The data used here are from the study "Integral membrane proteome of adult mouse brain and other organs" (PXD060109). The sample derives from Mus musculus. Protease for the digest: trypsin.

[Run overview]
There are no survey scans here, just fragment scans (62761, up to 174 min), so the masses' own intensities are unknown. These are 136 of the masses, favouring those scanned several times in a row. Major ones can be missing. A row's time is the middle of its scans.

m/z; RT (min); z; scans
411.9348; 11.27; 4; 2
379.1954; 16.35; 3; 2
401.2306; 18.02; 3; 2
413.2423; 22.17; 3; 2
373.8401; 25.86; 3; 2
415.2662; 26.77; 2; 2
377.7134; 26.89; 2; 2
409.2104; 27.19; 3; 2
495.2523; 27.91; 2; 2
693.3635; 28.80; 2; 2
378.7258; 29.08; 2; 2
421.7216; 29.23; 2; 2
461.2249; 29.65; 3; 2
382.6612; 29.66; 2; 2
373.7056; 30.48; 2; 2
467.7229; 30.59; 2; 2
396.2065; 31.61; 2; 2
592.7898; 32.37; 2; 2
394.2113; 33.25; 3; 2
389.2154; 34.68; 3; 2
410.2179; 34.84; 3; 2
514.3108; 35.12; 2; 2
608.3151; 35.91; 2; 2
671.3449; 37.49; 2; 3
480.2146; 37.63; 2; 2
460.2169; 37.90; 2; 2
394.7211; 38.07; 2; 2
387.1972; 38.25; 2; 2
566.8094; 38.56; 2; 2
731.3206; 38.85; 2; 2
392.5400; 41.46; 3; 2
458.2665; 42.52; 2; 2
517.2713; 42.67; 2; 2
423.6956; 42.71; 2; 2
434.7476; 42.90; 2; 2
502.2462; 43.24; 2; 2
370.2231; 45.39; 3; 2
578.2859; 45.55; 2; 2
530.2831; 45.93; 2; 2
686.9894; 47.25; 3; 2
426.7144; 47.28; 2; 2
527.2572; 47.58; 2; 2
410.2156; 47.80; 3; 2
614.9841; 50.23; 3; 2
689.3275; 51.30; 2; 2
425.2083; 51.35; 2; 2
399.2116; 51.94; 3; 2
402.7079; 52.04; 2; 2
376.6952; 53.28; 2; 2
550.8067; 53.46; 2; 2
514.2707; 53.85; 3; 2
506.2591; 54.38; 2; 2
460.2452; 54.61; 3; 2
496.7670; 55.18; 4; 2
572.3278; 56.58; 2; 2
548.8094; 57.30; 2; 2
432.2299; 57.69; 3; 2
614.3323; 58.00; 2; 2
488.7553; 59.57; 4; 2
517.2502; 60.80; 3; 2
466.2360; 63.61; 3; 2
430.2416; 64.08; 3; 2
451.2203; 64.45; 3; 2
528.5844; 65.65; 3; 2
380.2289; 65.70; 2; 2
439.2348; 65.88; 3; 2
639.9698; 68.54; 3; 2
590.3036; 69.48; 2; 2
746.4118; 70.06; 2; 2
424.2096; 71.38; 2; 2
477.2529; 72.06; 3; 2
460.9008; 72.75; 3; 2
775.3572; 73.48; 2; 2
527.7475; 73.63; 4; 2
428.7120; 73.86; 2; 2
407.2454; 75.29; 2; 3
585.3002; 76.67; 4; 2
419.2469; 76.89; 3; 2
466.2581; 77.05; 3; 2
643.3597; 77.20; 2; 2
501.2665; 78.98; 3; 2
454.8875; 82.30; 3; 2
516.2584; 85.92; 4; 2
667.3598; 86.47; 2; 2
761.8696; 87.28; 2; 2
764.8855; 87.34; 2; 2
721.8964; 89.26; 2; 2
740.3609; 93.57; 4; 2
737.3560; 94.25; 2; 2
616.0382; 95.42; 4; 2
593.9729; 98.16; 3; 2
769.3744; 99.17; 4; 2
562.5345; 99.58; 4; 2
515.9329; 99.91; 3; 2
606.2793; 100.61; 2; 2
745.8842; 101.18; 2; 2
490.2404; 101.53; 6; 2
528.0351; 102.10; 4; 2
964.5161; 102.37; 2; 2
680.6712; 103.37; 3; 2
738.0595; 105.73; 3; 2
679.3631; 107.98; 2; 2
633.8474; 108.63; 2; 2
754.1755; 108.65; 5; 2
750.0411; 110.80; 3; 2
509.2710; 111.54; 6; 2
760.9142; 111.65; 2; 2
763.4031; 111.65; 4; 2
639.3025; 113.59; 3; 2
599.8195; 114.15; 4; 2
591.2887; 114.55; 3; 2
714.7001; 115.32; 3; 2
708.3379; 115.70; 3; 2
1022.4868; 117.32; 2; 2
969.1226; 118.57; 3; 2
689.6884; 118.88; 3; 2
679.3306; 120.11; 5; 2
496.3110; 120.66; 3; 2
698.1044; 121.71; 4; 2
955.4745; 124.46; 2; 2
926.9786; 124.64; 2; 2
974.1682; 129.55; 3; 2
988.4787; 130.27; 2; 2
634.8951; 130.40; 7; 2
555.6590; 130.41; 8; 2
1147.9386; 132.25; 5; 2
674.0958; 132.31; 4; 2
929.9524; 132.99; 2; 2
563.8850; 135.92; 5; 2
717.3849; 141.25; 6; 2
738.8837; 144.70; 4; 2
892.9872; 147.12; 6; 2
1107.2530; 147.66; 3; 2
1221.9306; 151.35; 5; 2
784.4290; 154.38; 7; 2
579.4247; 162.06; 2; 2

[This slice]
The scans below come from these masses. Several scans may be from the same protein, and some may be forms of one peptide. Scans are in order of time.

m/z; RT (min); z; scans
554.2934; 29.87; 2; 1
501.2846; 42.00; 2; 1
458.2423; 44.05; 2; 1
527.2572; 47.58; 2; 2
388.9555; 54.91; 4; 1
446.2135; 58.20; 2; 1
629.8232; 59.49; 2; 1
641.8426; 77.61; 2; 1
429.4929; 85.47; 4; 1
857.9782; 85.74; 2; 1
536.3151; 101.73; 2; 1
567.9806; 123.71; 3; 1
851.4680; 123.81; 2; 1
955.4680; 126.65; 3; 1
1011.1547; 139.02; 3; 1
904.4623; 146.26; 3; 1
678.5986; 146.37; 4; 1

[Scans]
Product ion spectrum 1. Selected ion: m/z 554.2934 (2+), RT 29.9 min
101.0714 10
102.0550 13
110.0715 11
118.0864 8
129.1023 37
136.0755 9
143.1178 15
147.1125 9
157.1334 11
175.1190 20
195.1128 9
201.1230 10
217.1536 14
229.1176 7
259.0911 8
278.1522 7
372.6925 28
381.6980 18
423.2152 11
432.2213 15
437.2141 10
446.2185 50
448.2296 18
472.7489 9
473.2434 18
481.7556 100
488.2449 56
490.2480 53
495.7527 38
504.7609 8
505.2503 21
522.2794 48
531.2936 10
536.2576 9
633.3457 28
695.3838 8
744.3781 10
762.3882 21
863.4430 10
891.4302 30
Assigned peaks: 446.22 (b7++), 495.75 (b8++), 891.43 (b7), 633.35 (b5), 372.69 (b6-H2O++), 505.25 (b4), 762.39 (b6), 448.23 (b3), 381.70 (b6++), 217.15 (y2), 102.06 (imm E), 744.38 (b6-H2O), 437.21 (b7-H2O++), 101.07 (imm Q), 136.08 (imm Y), 118.09 (y1)
Potential peptides:
* RYQGKEEVV, probability 99%
Protein: MARVEL domain-containing protein 1 (Marveld1, Q7TQJ1)

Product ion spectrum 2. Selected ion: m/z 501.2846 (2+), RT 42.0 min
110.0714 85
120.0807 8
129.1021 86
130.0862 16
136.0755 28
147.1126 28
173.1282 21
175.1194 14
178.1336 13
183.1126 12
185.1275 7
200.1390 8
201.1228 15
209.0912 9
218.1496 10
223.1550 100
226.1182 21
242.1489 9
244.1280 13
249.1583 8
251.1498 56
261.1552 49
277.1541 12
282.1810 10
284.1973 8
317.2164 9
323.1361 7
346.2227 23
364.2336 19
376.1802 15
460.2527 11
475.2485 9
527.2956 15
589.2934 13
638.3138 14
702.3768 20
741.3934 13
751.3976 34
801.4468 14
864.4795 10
Assigned peaks: 129.10 (y1-H2O), 261.16 (y2), 147.11 (y1), 173.13 (a2), 702.38 (y6), 130.09 (y1-NH3), 201.12 (b2), 801.45 (y7), 244.13 (y2-NH3), 589.29 (y5), 183.11 (b2-H2O), 460.25 (y4), 282.18 (b3-H2O)
Potential peptides:
* VTVLEAQNK, probability 99%
Protein: Coiled-coil domain-containing protein 68 (Ccdc68, Q8BVC4)
Further peaks fit a co-eluting peptide: HIIYVDNK (2+), giving 251.15 (b2), 364.23 (b3), 376.18 (y3), 475.25 (y4), 527.30 (b4), 638.31 (y5), 741.39 (b6), 751.40 (y6), 864.48 (y7)

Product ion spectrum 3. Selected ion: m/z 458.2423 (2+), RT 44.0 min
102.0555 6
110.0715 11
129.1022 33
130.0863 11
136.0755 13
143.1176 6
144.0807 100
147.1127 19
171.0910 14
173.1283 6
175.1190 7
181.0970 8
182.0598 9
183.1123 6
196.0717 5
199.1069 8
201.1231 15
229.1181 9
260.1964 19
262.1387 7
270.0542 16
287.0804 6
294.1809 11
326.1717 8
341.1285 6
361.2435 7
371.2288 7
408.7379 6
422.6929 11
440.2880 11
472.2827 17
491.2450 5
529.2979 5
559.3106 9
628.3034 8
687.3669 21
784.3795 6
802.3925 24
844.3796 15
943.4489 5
Assigned peaks: 129.10 (y1-H2O), 802.39 (y8), 687.37 (y7), 147.11 (y1), 201.12 (a2), 130.09 (y1-NH3), 229.12 (b2), 559.31 (y5), 326.17 (internal PLD), 262.14 (y2), 784.38 (y8-H2O)
Potential peptides:
* IDGASPLDK, probability 99%
Protein: Alcohol dehydrogenase 1 (Adh1, P00329)

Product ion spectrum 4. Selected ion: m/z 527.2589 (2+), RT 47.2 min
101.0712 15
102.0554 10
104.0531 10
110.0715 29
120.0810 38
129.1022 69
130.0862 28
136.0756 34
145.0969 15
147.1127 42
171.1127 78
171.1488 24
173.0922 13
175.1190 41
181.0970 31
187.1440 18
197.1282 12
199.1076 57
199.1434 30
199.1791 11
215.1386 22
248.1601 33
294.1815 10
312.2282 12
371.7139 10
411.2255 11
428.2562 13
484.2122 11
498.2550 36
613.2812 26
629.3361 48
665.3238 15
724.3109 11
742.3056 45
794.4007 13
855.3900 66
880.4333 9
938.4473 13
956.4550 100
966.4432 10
Assigned peaks: 956.46 (y8), 171.11 (a2), 129.10 (y1-H2O), 199.11 (b2), 147.11 (y1), 498.26 (y4), 136.08 (imm Y), 248.16 (y2), 181.10 (b2-H2O), 130.09 (y1-NH3), 613.28 (y5), 215.14 (internal TI), 187.14 (internal TI-CO), 938.45 (y8-H2O), 197.13 (internal TI-H2O), 411.23 (y3), 724.31 (y6-H2O), 102.06 (imm E), 294.18 (b3-H2O)
Potential peptides:
* PTIEDSYTK, probability 99%
Protein: Ras-related protein R-Ras (Rras, P10833) (or a close relative)

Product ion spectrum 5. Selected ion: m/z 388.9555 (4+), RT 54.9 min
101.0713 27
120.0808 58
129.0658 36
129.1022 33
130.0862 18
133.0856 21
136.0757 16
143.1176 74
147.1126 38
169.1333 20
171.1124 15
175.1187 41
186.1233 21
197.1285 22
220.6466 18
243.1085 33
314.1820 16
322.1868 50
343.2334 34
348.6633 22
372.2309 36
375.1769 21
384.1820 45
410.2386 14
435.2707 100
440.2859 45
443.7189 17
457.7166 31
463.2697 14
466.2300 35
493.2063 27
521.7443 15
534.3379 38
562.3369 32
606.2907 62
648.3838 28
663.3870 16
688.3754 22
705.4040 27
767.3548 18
Assigned peaks: 120.08 (imm F), 440.29 (y4), 384.18 (b6++), 147.11 (y1), 343.23 (y3), 129.10 (y1-H2O), 457.72 (b7++), 101.07 (imm Q), 348.66 (b5++), 375.18 (b6-H2O++), 767.35 (b6), 220.65 (y4++), 130.09 (y1-NH3), 521.74 (b8++)
Potential peptides:
* WREHSAFQAPPVK, probability 99%
Protein: Translocating chain-associated membrane protein 1 (Tram1, Q91V04)
Further peaks fit a co-eluting peptide: AGNVIFR (2+), giving 129.07 (b2), 175.12 (y1), 243.11 (b3), 322.19 (y2), 435.27 (y3), 534.34 (y4), 648.38 (y5), 705.40 (y6)

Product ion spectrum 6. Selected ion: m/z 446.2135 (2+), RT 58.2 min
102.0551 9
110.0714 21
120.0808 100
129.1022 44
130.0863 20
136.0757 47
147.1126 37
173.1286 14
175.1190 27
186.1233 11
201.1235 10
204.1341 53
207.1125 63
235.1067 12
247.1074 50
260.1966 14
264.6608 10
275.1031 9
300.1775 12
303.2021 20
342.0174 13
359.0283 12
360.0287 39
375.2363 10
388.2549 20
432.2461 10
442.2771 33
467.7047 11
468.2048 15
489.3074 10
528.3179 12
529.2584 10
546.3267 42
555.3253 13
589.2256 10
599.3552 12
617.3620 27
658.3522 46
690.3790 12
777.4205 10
Assigned peaks: 120.08 (imm F), 204.13 (y2), 129.10 (y1-H2O), 147.11 (y1), 130.09 (y1-NH3), 303.20 (y3), 186.12 (y2-H2O), 529.26 (y5-NH3), 432.25 (y4), 589.23 (b5), 102.06 (imm E)
Potential peptides:
* [-17.0265]-QSFNEVGK, probability 99%
Protein: Ras-related protein R-Ras (Rras, P10833)

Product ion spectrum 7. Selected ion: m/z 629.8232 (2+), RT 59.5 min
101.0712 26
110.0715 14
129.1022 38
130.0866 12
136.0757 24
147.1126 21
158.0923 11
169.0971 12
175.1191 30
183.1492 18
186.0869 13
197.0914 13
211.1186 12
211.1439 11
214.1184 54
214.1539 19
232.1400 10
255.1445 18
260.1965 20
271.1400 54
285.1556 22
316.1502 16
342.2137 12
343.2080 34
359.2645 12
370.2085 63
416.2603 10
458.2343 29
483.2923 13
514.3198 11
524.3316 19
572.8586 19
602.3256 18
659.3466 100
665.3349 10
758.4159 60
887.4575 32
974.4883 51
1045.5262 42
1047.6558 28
Assigned peaks: none
Potential peptides: unidentified

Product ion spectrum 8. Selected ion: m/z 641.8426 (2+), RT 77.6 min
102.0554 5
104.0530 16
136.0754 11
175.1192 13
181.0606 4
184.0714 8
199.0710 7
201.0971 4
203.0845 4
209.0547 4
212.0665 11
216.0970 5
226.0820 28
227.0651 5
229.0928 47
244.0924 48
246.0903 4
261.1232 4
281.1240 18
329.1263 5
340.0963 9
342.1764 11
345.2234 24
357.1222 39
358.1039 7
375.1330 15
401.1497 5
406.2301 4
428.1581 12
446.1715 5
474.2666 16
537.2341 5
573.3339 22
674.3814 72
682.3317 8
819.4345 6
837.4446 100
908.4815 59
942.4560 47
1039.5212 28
Assigned peaks: none
Potential peptides: no peptide assigned
A peptide near this m/z would explain some peaks: ENMAYTVEGIR (2+), giving 175.12 (y1), 244.09 (b2), 345.22 (y3), 375.13 (b3), 446.17 (b4), 474.27 (y4), 573.33 (y5), 674.38 (y6), 837.44 (y7), 908.48 (y8), 1039.52 (y9)

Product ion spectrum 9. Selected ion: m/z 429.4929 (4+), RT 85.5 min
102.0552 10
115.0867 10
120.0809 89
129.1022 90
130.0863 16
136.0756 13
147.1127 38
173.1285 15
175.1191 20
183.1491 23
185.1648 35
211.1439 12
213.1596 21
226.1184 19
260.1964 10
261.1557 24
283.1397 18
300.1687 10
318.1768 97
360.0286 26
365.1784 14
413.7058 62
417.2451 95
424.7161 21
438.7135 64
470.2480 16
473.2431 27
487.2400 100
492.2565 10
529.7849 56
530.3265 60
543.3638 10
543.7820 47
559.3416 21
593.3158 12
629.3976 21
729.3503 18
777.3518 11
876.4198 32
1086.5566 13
Assigned peaks: 487.24 (b8++), 318.18 (y3), 417.25 (y4), 129.10 (y1-H2O), 120.08 (imm F), 438.71 (b7++), 530.33 (y5), 543.78 (b9++), 147.11 (y1), 185.16 (internal IV-CO), 876.42 (b7), 261.16 (y2), 629.40 (y6), 213.16 (internal IV), 729.35 (b6), 130.09 (y1-NH3), 365.18 (b6++), 1086.56 (b9), 211.14 (b2-NH3), 593.32 (b10++), 300.17 (y3-H2O)
Potential peptides:
* VKDRDDFPIVLVGNK, probability 99%
Protein: Ras-related protein R-Ras (Rras, P10833)

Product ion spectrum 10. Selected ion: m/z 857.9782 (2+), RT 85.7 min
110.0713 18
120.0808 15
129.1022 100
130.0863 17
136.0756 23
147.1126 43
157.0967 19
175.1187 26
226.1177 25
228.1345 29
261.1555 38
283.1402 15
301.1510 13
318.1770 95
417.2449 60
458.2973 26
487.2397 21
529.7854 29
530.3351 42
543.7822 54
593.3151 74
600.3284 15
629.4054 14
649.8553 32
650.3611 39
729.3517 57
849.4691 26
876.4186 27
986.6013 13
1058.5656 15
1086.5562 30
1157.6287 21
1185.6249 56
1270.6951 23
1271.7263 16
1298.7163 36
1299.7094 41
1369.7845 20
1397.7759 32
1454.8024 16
The same neutral mass as scan 9, at another charge and at about the same time. Shared peaks include that scan's b8++, b9, b9++, b10++, y1, y2, y3 and y4.
Assigned peaks: 129.10 (y1-H2O), 318.18 (y3), 593.32 (b10++), 417.24 (y4), 729.35 (b6), 1185.62 (b10), 543.78 (b9++), 147.11 (y1), 1299.71 (b11 isotope), 650.36 (b11++ isotope), 261.16 (y2), 1298.72 (b11), 1397.78 (b12), 649.86 (b11++), 1086.56 (b9), 876.42 (b7), 849.47 (precursor-NH3++), 487.24 (b8++), 1157.63 (a10), 1369.78 (a12), 157.10 (internal VG), 130.09 (y1-NH3), 1454.80 (b13), 120.08 (imm F), 1058.57 (a9), 301.15 (y3-NH3), 986.60 (y9)
Potential peptides:
* VKDRDDFPIVLVGNK, probability 99%
Protein: Ras-related protein R-Ras (Rras, P10833)

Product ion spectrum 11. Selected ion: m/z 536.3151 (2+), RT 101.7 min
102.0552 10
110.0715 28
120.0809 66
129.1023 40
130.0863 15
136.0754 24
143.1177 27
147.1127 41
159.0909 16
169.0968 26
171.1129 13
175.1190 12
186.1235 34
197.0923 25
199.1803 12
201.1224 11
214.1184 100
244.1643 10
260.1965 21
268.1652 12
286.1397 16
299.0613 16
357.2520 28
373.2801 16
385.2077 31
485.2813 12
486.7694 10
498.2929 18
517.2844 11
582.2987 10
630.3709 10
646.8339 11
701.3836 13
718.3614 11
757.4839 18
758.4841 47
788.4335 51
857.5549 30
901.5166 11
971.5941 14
Assigned peaks: 788.43 (y7), 147.11 (y1), 129.10 (y1-H2O), 357.25 (y3), 143.12 (a2), 260.20 (y2), 130.09 (y1-NH3), 171.11 (b2), 901.52 (y8), 517.28 (y4), 630.37 (y5)
Potential peptides:
* GLISALC[+57.0215]PLK, probability 99%
Protein: Monocyte differentiation antigen CD14 (Cd14, P10810)

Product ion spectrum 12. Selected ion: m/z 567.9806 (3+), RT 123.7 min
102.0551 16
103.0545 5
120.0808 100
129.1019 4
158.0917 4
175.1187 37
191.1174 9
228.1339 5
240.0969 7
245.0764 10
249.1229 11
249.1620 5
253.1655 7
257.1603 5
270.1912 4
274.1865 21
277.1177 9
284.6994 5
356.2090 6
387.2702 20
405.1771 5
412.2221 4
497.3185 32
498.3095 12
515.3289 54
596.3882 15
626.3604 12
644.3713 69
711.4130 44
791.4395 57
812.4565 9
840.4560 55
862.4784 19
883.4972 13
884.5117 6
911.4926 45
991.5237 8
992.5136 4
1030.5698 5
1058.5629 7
Assigned peaks: 120.08 (imm F), 644.37 (y5), 791.44 (y6), 840.46 (b7), 515.33 (y4), 911.49 (b8), 711.41 (b6), 175.12 (y1), 497.32 (b4), 274.19 (y2), 387.27 (y3), 862.48 (y7), 102.06 (imm E), 596.39 (b5), 883.50 (a8), 626.36 (y5-H2O), 249.12 (internal FE-CO), 245.08 (internal DE), 277.12 (internal FE), 812.46 (a7), 991.52 (y8), 253.17 (b2-NH3), 1058.56 (b9), 356.21 (b6++), 257.16 (y2-NH3), 1030.57 (a9), 249.16 (b4++), 405.18 (internal FEQ), 228.13 (internal LN), 158.09 (y1-NH3), 412.22 (b7-NH3++), 270.19 (b2)
Potential peptides:
* LRLNVDEAFEQLVR, probability 99%
Protein: Ras-related protein R-Ras (Rras, P10833)

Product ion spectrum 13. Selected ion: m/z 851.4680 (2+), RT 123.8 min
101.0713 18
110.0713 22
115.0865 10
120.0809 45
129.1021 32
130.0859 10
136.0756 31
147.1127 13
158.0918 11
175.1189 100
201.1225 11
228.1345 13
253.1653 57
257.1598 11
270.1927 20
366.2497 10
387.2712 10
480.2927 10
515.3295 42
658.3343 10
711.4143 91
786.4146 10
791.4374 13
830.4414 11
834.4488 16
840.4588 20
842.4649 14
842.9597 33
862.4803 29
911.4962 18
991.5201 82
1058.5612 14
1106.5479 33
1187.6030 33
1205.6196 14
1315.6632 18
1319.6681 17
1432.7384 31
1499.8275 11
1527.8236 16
Same neutral mass as scan 12, in a different charge state and at about the same time. The peaks in common include that scan's b8, b9, y1, y3, y4, y6, y7 and y8.
Assigned peaks: 175.12 (y1), 711.41 (b6), 991.52 (y8), 253.17 (b2-NH3), 120.08 (imm F), 515.33 (y4), 842.96 (precursor-NH3++), 1106.55 (y9), 1187.60 (b10), 1432.74 (y12), 862.48 (y7), 840.46 (b7), 270.19 (b2), 911.50 (b8), 1315.66 (b11), 101.07 (imm Q), 1319.67 (y11), 1527.82 (b13), 842.46 (precursor-H2O++), 1058.56 (b9), 1205.62 (y10), 228.13 (internal LN), 791.44 (y6), 257.16 (y2-NH3), 1499.83 (a13), 158.09 (y1-NH3), 786.41 (y13-NH3++), 658.33 (b11++), 480.29 (b4-NH3), 366.25 (b3-NH3), 387.27 (y3)
Potential peptides:
* LRLNVDEAFEQLVR, probability 99%
Protein: Ras-related protein R-Ras (Rras, P10833)

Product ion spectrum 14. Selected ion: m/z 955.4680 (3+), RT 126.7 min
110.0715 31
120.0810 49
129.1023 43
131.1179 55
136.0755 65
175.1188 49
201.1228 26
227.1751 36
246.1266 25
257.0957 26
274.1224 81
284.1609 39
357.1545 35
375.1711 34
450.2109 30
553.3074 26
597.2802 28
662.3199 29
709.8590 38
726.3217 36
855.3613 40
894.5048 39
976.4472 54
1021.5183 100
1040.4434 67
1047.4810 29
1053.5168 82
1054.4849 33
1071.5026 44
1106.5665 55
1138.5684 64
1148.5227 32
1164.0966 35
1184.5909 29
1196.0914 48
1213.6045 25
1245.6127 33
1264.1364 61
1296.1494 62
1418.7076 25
Assigned peaks: 1021.52 (y19-CH4SO++), 1053.52 (y19++), 274.12 (b2), 1040.44 (y9), 1138.57 (y21++), 1296.15 (y24++), 1264.14 (y24-CH4SO++), 1106.57 (y21-CH4SO++), 976.45 (y9-CH4SO), 175.12 (y1), 120.08 (imm F), 1196.09 (y22++), 855.36 (y7), 227.18 (internal IL), 726.32 (y6), 357.15 (b3-H2O), 375.17 (b3), 1245.61 (y23++), 450.21 (y4), 1047.48 (y10-CH4SO), 662.32 (y6-CH4SO), 597.28 (y5), 201.12 (internal TV), 553.31 (internal PARLD), 246.13 (a2)
Potential peptides:
* IC[+57.0215]TVDGIPARLDILDTAGQEEFGAM[+15.9949]R, probability 90%
Protein: Ras-related protein R-Ras (Rras, P10833)

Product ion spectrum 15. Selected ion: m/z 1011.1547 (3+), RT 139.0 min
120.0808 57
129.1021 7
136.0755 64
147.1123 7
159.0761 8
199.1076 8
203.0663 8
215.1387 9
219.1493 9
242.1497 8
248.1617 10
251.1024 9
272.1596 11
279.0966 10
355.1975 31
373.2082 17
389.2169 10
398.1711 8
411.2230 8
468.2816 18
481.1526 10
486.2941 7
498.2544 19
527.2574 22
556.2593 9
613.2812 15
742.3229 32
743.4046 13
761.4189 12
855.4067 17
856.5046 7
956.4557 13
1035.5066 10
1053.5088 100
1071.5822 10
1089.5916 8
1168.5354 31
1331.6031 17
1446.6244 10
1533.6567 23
Relative to scan 4, this peptide measures about 1977.94 Da heavier. Recurring here: scan 4's y1, y2, y3, y4, y5 and y8.
Assigned peaks: 1053.51 (y9), 136.08 (imm Y), 120.08 (imm F), 742.32 (y6), 1168.54 (y10), 355.20 (b4-H2O), 1533.66 (y13), 527.26 (y9++), 498.25 (y4), 468.28 (b5-H2O), 373.21 (b4), 855.41 (y7), 1331.60 (y11), 613.28 (y5), 956.46 (y8), 743.40 (b7-H2O), 761.42 (b7), 272.16 (b3), 481.15 (internal SDYD), 1446.62 (y12), 1035.51 (y9-H2O), 389.22 (internal IQF), 248.16 (y2), 279.10 (internal DY), 1071.58 (b10-H2O), 215.14 (internal LT), 251.10 (internal SY), 556.26 (internal PTIED), 398.17 (internal SYF), 159.08 (b2), 411.22 (y3), 203.07 (internal SD), 1089.59 (b10), 242.15 (internal IQ), 199.11 (internal PT), 129.10 (y1-H2O), 486.29 (b5), 147.11 (y1)
Potential peptides:
* SALTIQFIQSYFVSDYDPTIEDSYTK, probability 99%
Protein: Ras-related protein R-Ras (Rras, P10833)

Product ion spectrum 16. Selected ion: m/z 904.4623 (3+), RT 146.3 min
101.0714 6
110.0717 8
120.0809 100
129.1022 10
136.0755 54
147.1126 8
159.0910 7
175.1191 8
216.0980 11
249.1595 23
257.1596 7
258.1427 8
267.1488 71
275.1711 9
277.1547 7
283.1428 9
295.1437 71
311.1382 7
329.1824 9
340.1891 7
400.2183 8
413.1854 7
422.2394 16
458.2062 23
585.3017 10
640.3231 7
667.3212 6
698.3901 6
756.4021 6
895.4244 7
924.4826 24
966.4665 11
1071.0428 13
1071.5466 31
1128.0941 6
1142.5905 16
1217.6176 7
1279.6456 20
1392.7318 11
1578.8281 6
Assigned peaks: 120.08 (imm F), 295.14 (b2), 267.15 (a2), 136.08 (imm Y), 1071.55 (y8), 924.48 (y7), 249.16 (internal YI-CO), 458.21 (b3), 1279.65 (y10), 422.24 (y3), 1142.59 (y9), 1071.04 (y17++), 1392.73 (y11), 216.10 (internal SQ), 585.30 (y4), 129.10 (y1-H2O), 283.14 (internal FY-CO), 329.18 (internal ISQ), 275.17 (y2), 258.14 (y2-NH3), 110.07 (imm H), 147.11 (y1), 400.22 (internal SQLA), 277.15 (internal YI), 257.16 (y2-H2O), 159.09 (imm W), 640.32 (y10++), 340.19 (internal PEL), 311.14 (internal FY), 101.07 (imm Q), 698.39 (y5)
Potential peptides:
* FFYISQLAYWLHAFPELYFQK, probability 99%
Protein: Translocating chain-associated membrane protein 1 (Tram1, Q91V04)

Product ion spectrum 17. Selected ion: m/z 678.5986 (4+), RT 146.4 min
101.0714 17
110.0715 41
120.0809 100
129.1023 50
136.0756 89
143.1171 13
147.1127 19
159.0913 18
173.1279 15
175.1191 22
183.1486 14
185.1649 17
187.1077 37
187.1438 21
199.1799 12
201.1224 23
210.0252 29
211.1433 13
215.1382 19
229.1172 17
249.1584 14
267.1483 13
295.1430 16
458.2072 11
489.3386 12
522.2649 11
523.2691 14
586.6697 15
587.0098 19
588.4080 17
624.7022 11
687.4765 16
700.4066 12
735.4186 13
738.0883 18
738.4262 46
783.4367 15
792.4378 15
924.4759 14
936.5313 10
Same neutral mass as scan 16, in a different charge state and at about the same time. Recurring here: scan 16's b2, b3, y1 and y7.
Assigned peaks: 120.08 (imm F), 136.08 (imm Y), 129.10 (y1-H2O), 110.07 (imm H), 147.11 (y1), 159.09 (imm W), 101.07 (imm Q), 295.14 (b2), 924.48 (y7), 267.15 (a2), 458.21 (b3)
Potential peptides:
* FFYISQLAYWLHAFPELYFQK, probability 60%
* something else, probability 40%
Protein: Translocating chain-associated membrane protein 1 (Tram1, Q91V04), if the peptide is right

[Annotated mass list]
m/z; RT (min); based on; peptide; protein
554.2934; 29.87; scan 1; RYQGKEEVV; Marveld1
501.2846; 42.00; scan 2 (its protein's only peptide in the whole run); VTVLEAQNK; Ccdc68 (rests on one peptide)
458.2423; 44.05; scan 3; IDGASPLDK; Adh1
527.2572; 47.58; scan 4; PTIEDSYTK; Rras (or a close relative)
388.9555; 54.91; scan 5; WREHSAFQAPPVK; Tram1
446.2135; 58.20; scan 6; [-17.0265]-QSFNEVGK; Rras
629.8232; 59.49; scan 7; no label; -
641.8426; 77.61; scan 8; no label; -
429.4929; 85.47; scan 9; VKDRDDFPIVLVGNK; Rras
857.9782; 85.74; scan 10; VKDRDDFPIVLVGNK; Rras
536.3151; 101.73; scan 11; GLISALC[+57.0215]PLK; Cd14
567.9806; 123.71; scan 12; LRLNVDEAFEQLVR; Rras
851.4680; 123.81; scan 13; LRLNVDEAFEQLVR; Rras
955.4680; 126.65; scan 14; IC[+57.0215]TVDGIPARLDILDTAGQEEFGAM[+15.9949]R; Rras
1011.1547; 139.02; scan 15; SALTIQFIQSYFVSDYDPTIEDSYTK; Rras
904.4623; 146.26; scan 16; FFYISQLAYWLHAFPELYFQK; Tram1
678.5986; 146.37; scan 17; FFYISQLAYWLHAFPELYFQK (uncertain); Tram1, if the peptide is right

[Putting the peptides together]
- Scans 4, 6, 9, 10, 12, 13, 14 and 15: 6 peptides of Ras-related protein R-Ras (Rras, P10833). These scans cover residues 43-94, 114-121, 129-143 and 175-188 of its 218 residues. 1 of the peptides could also come from a close relative.
- Scans 5 and 16: 2 peptides of Translocating chain-associated membrane protein 1 (Tram1, Q91V04). These scans cover residues 167-187 and 323-335 of its 374 residues. Scan 17 may belong here too.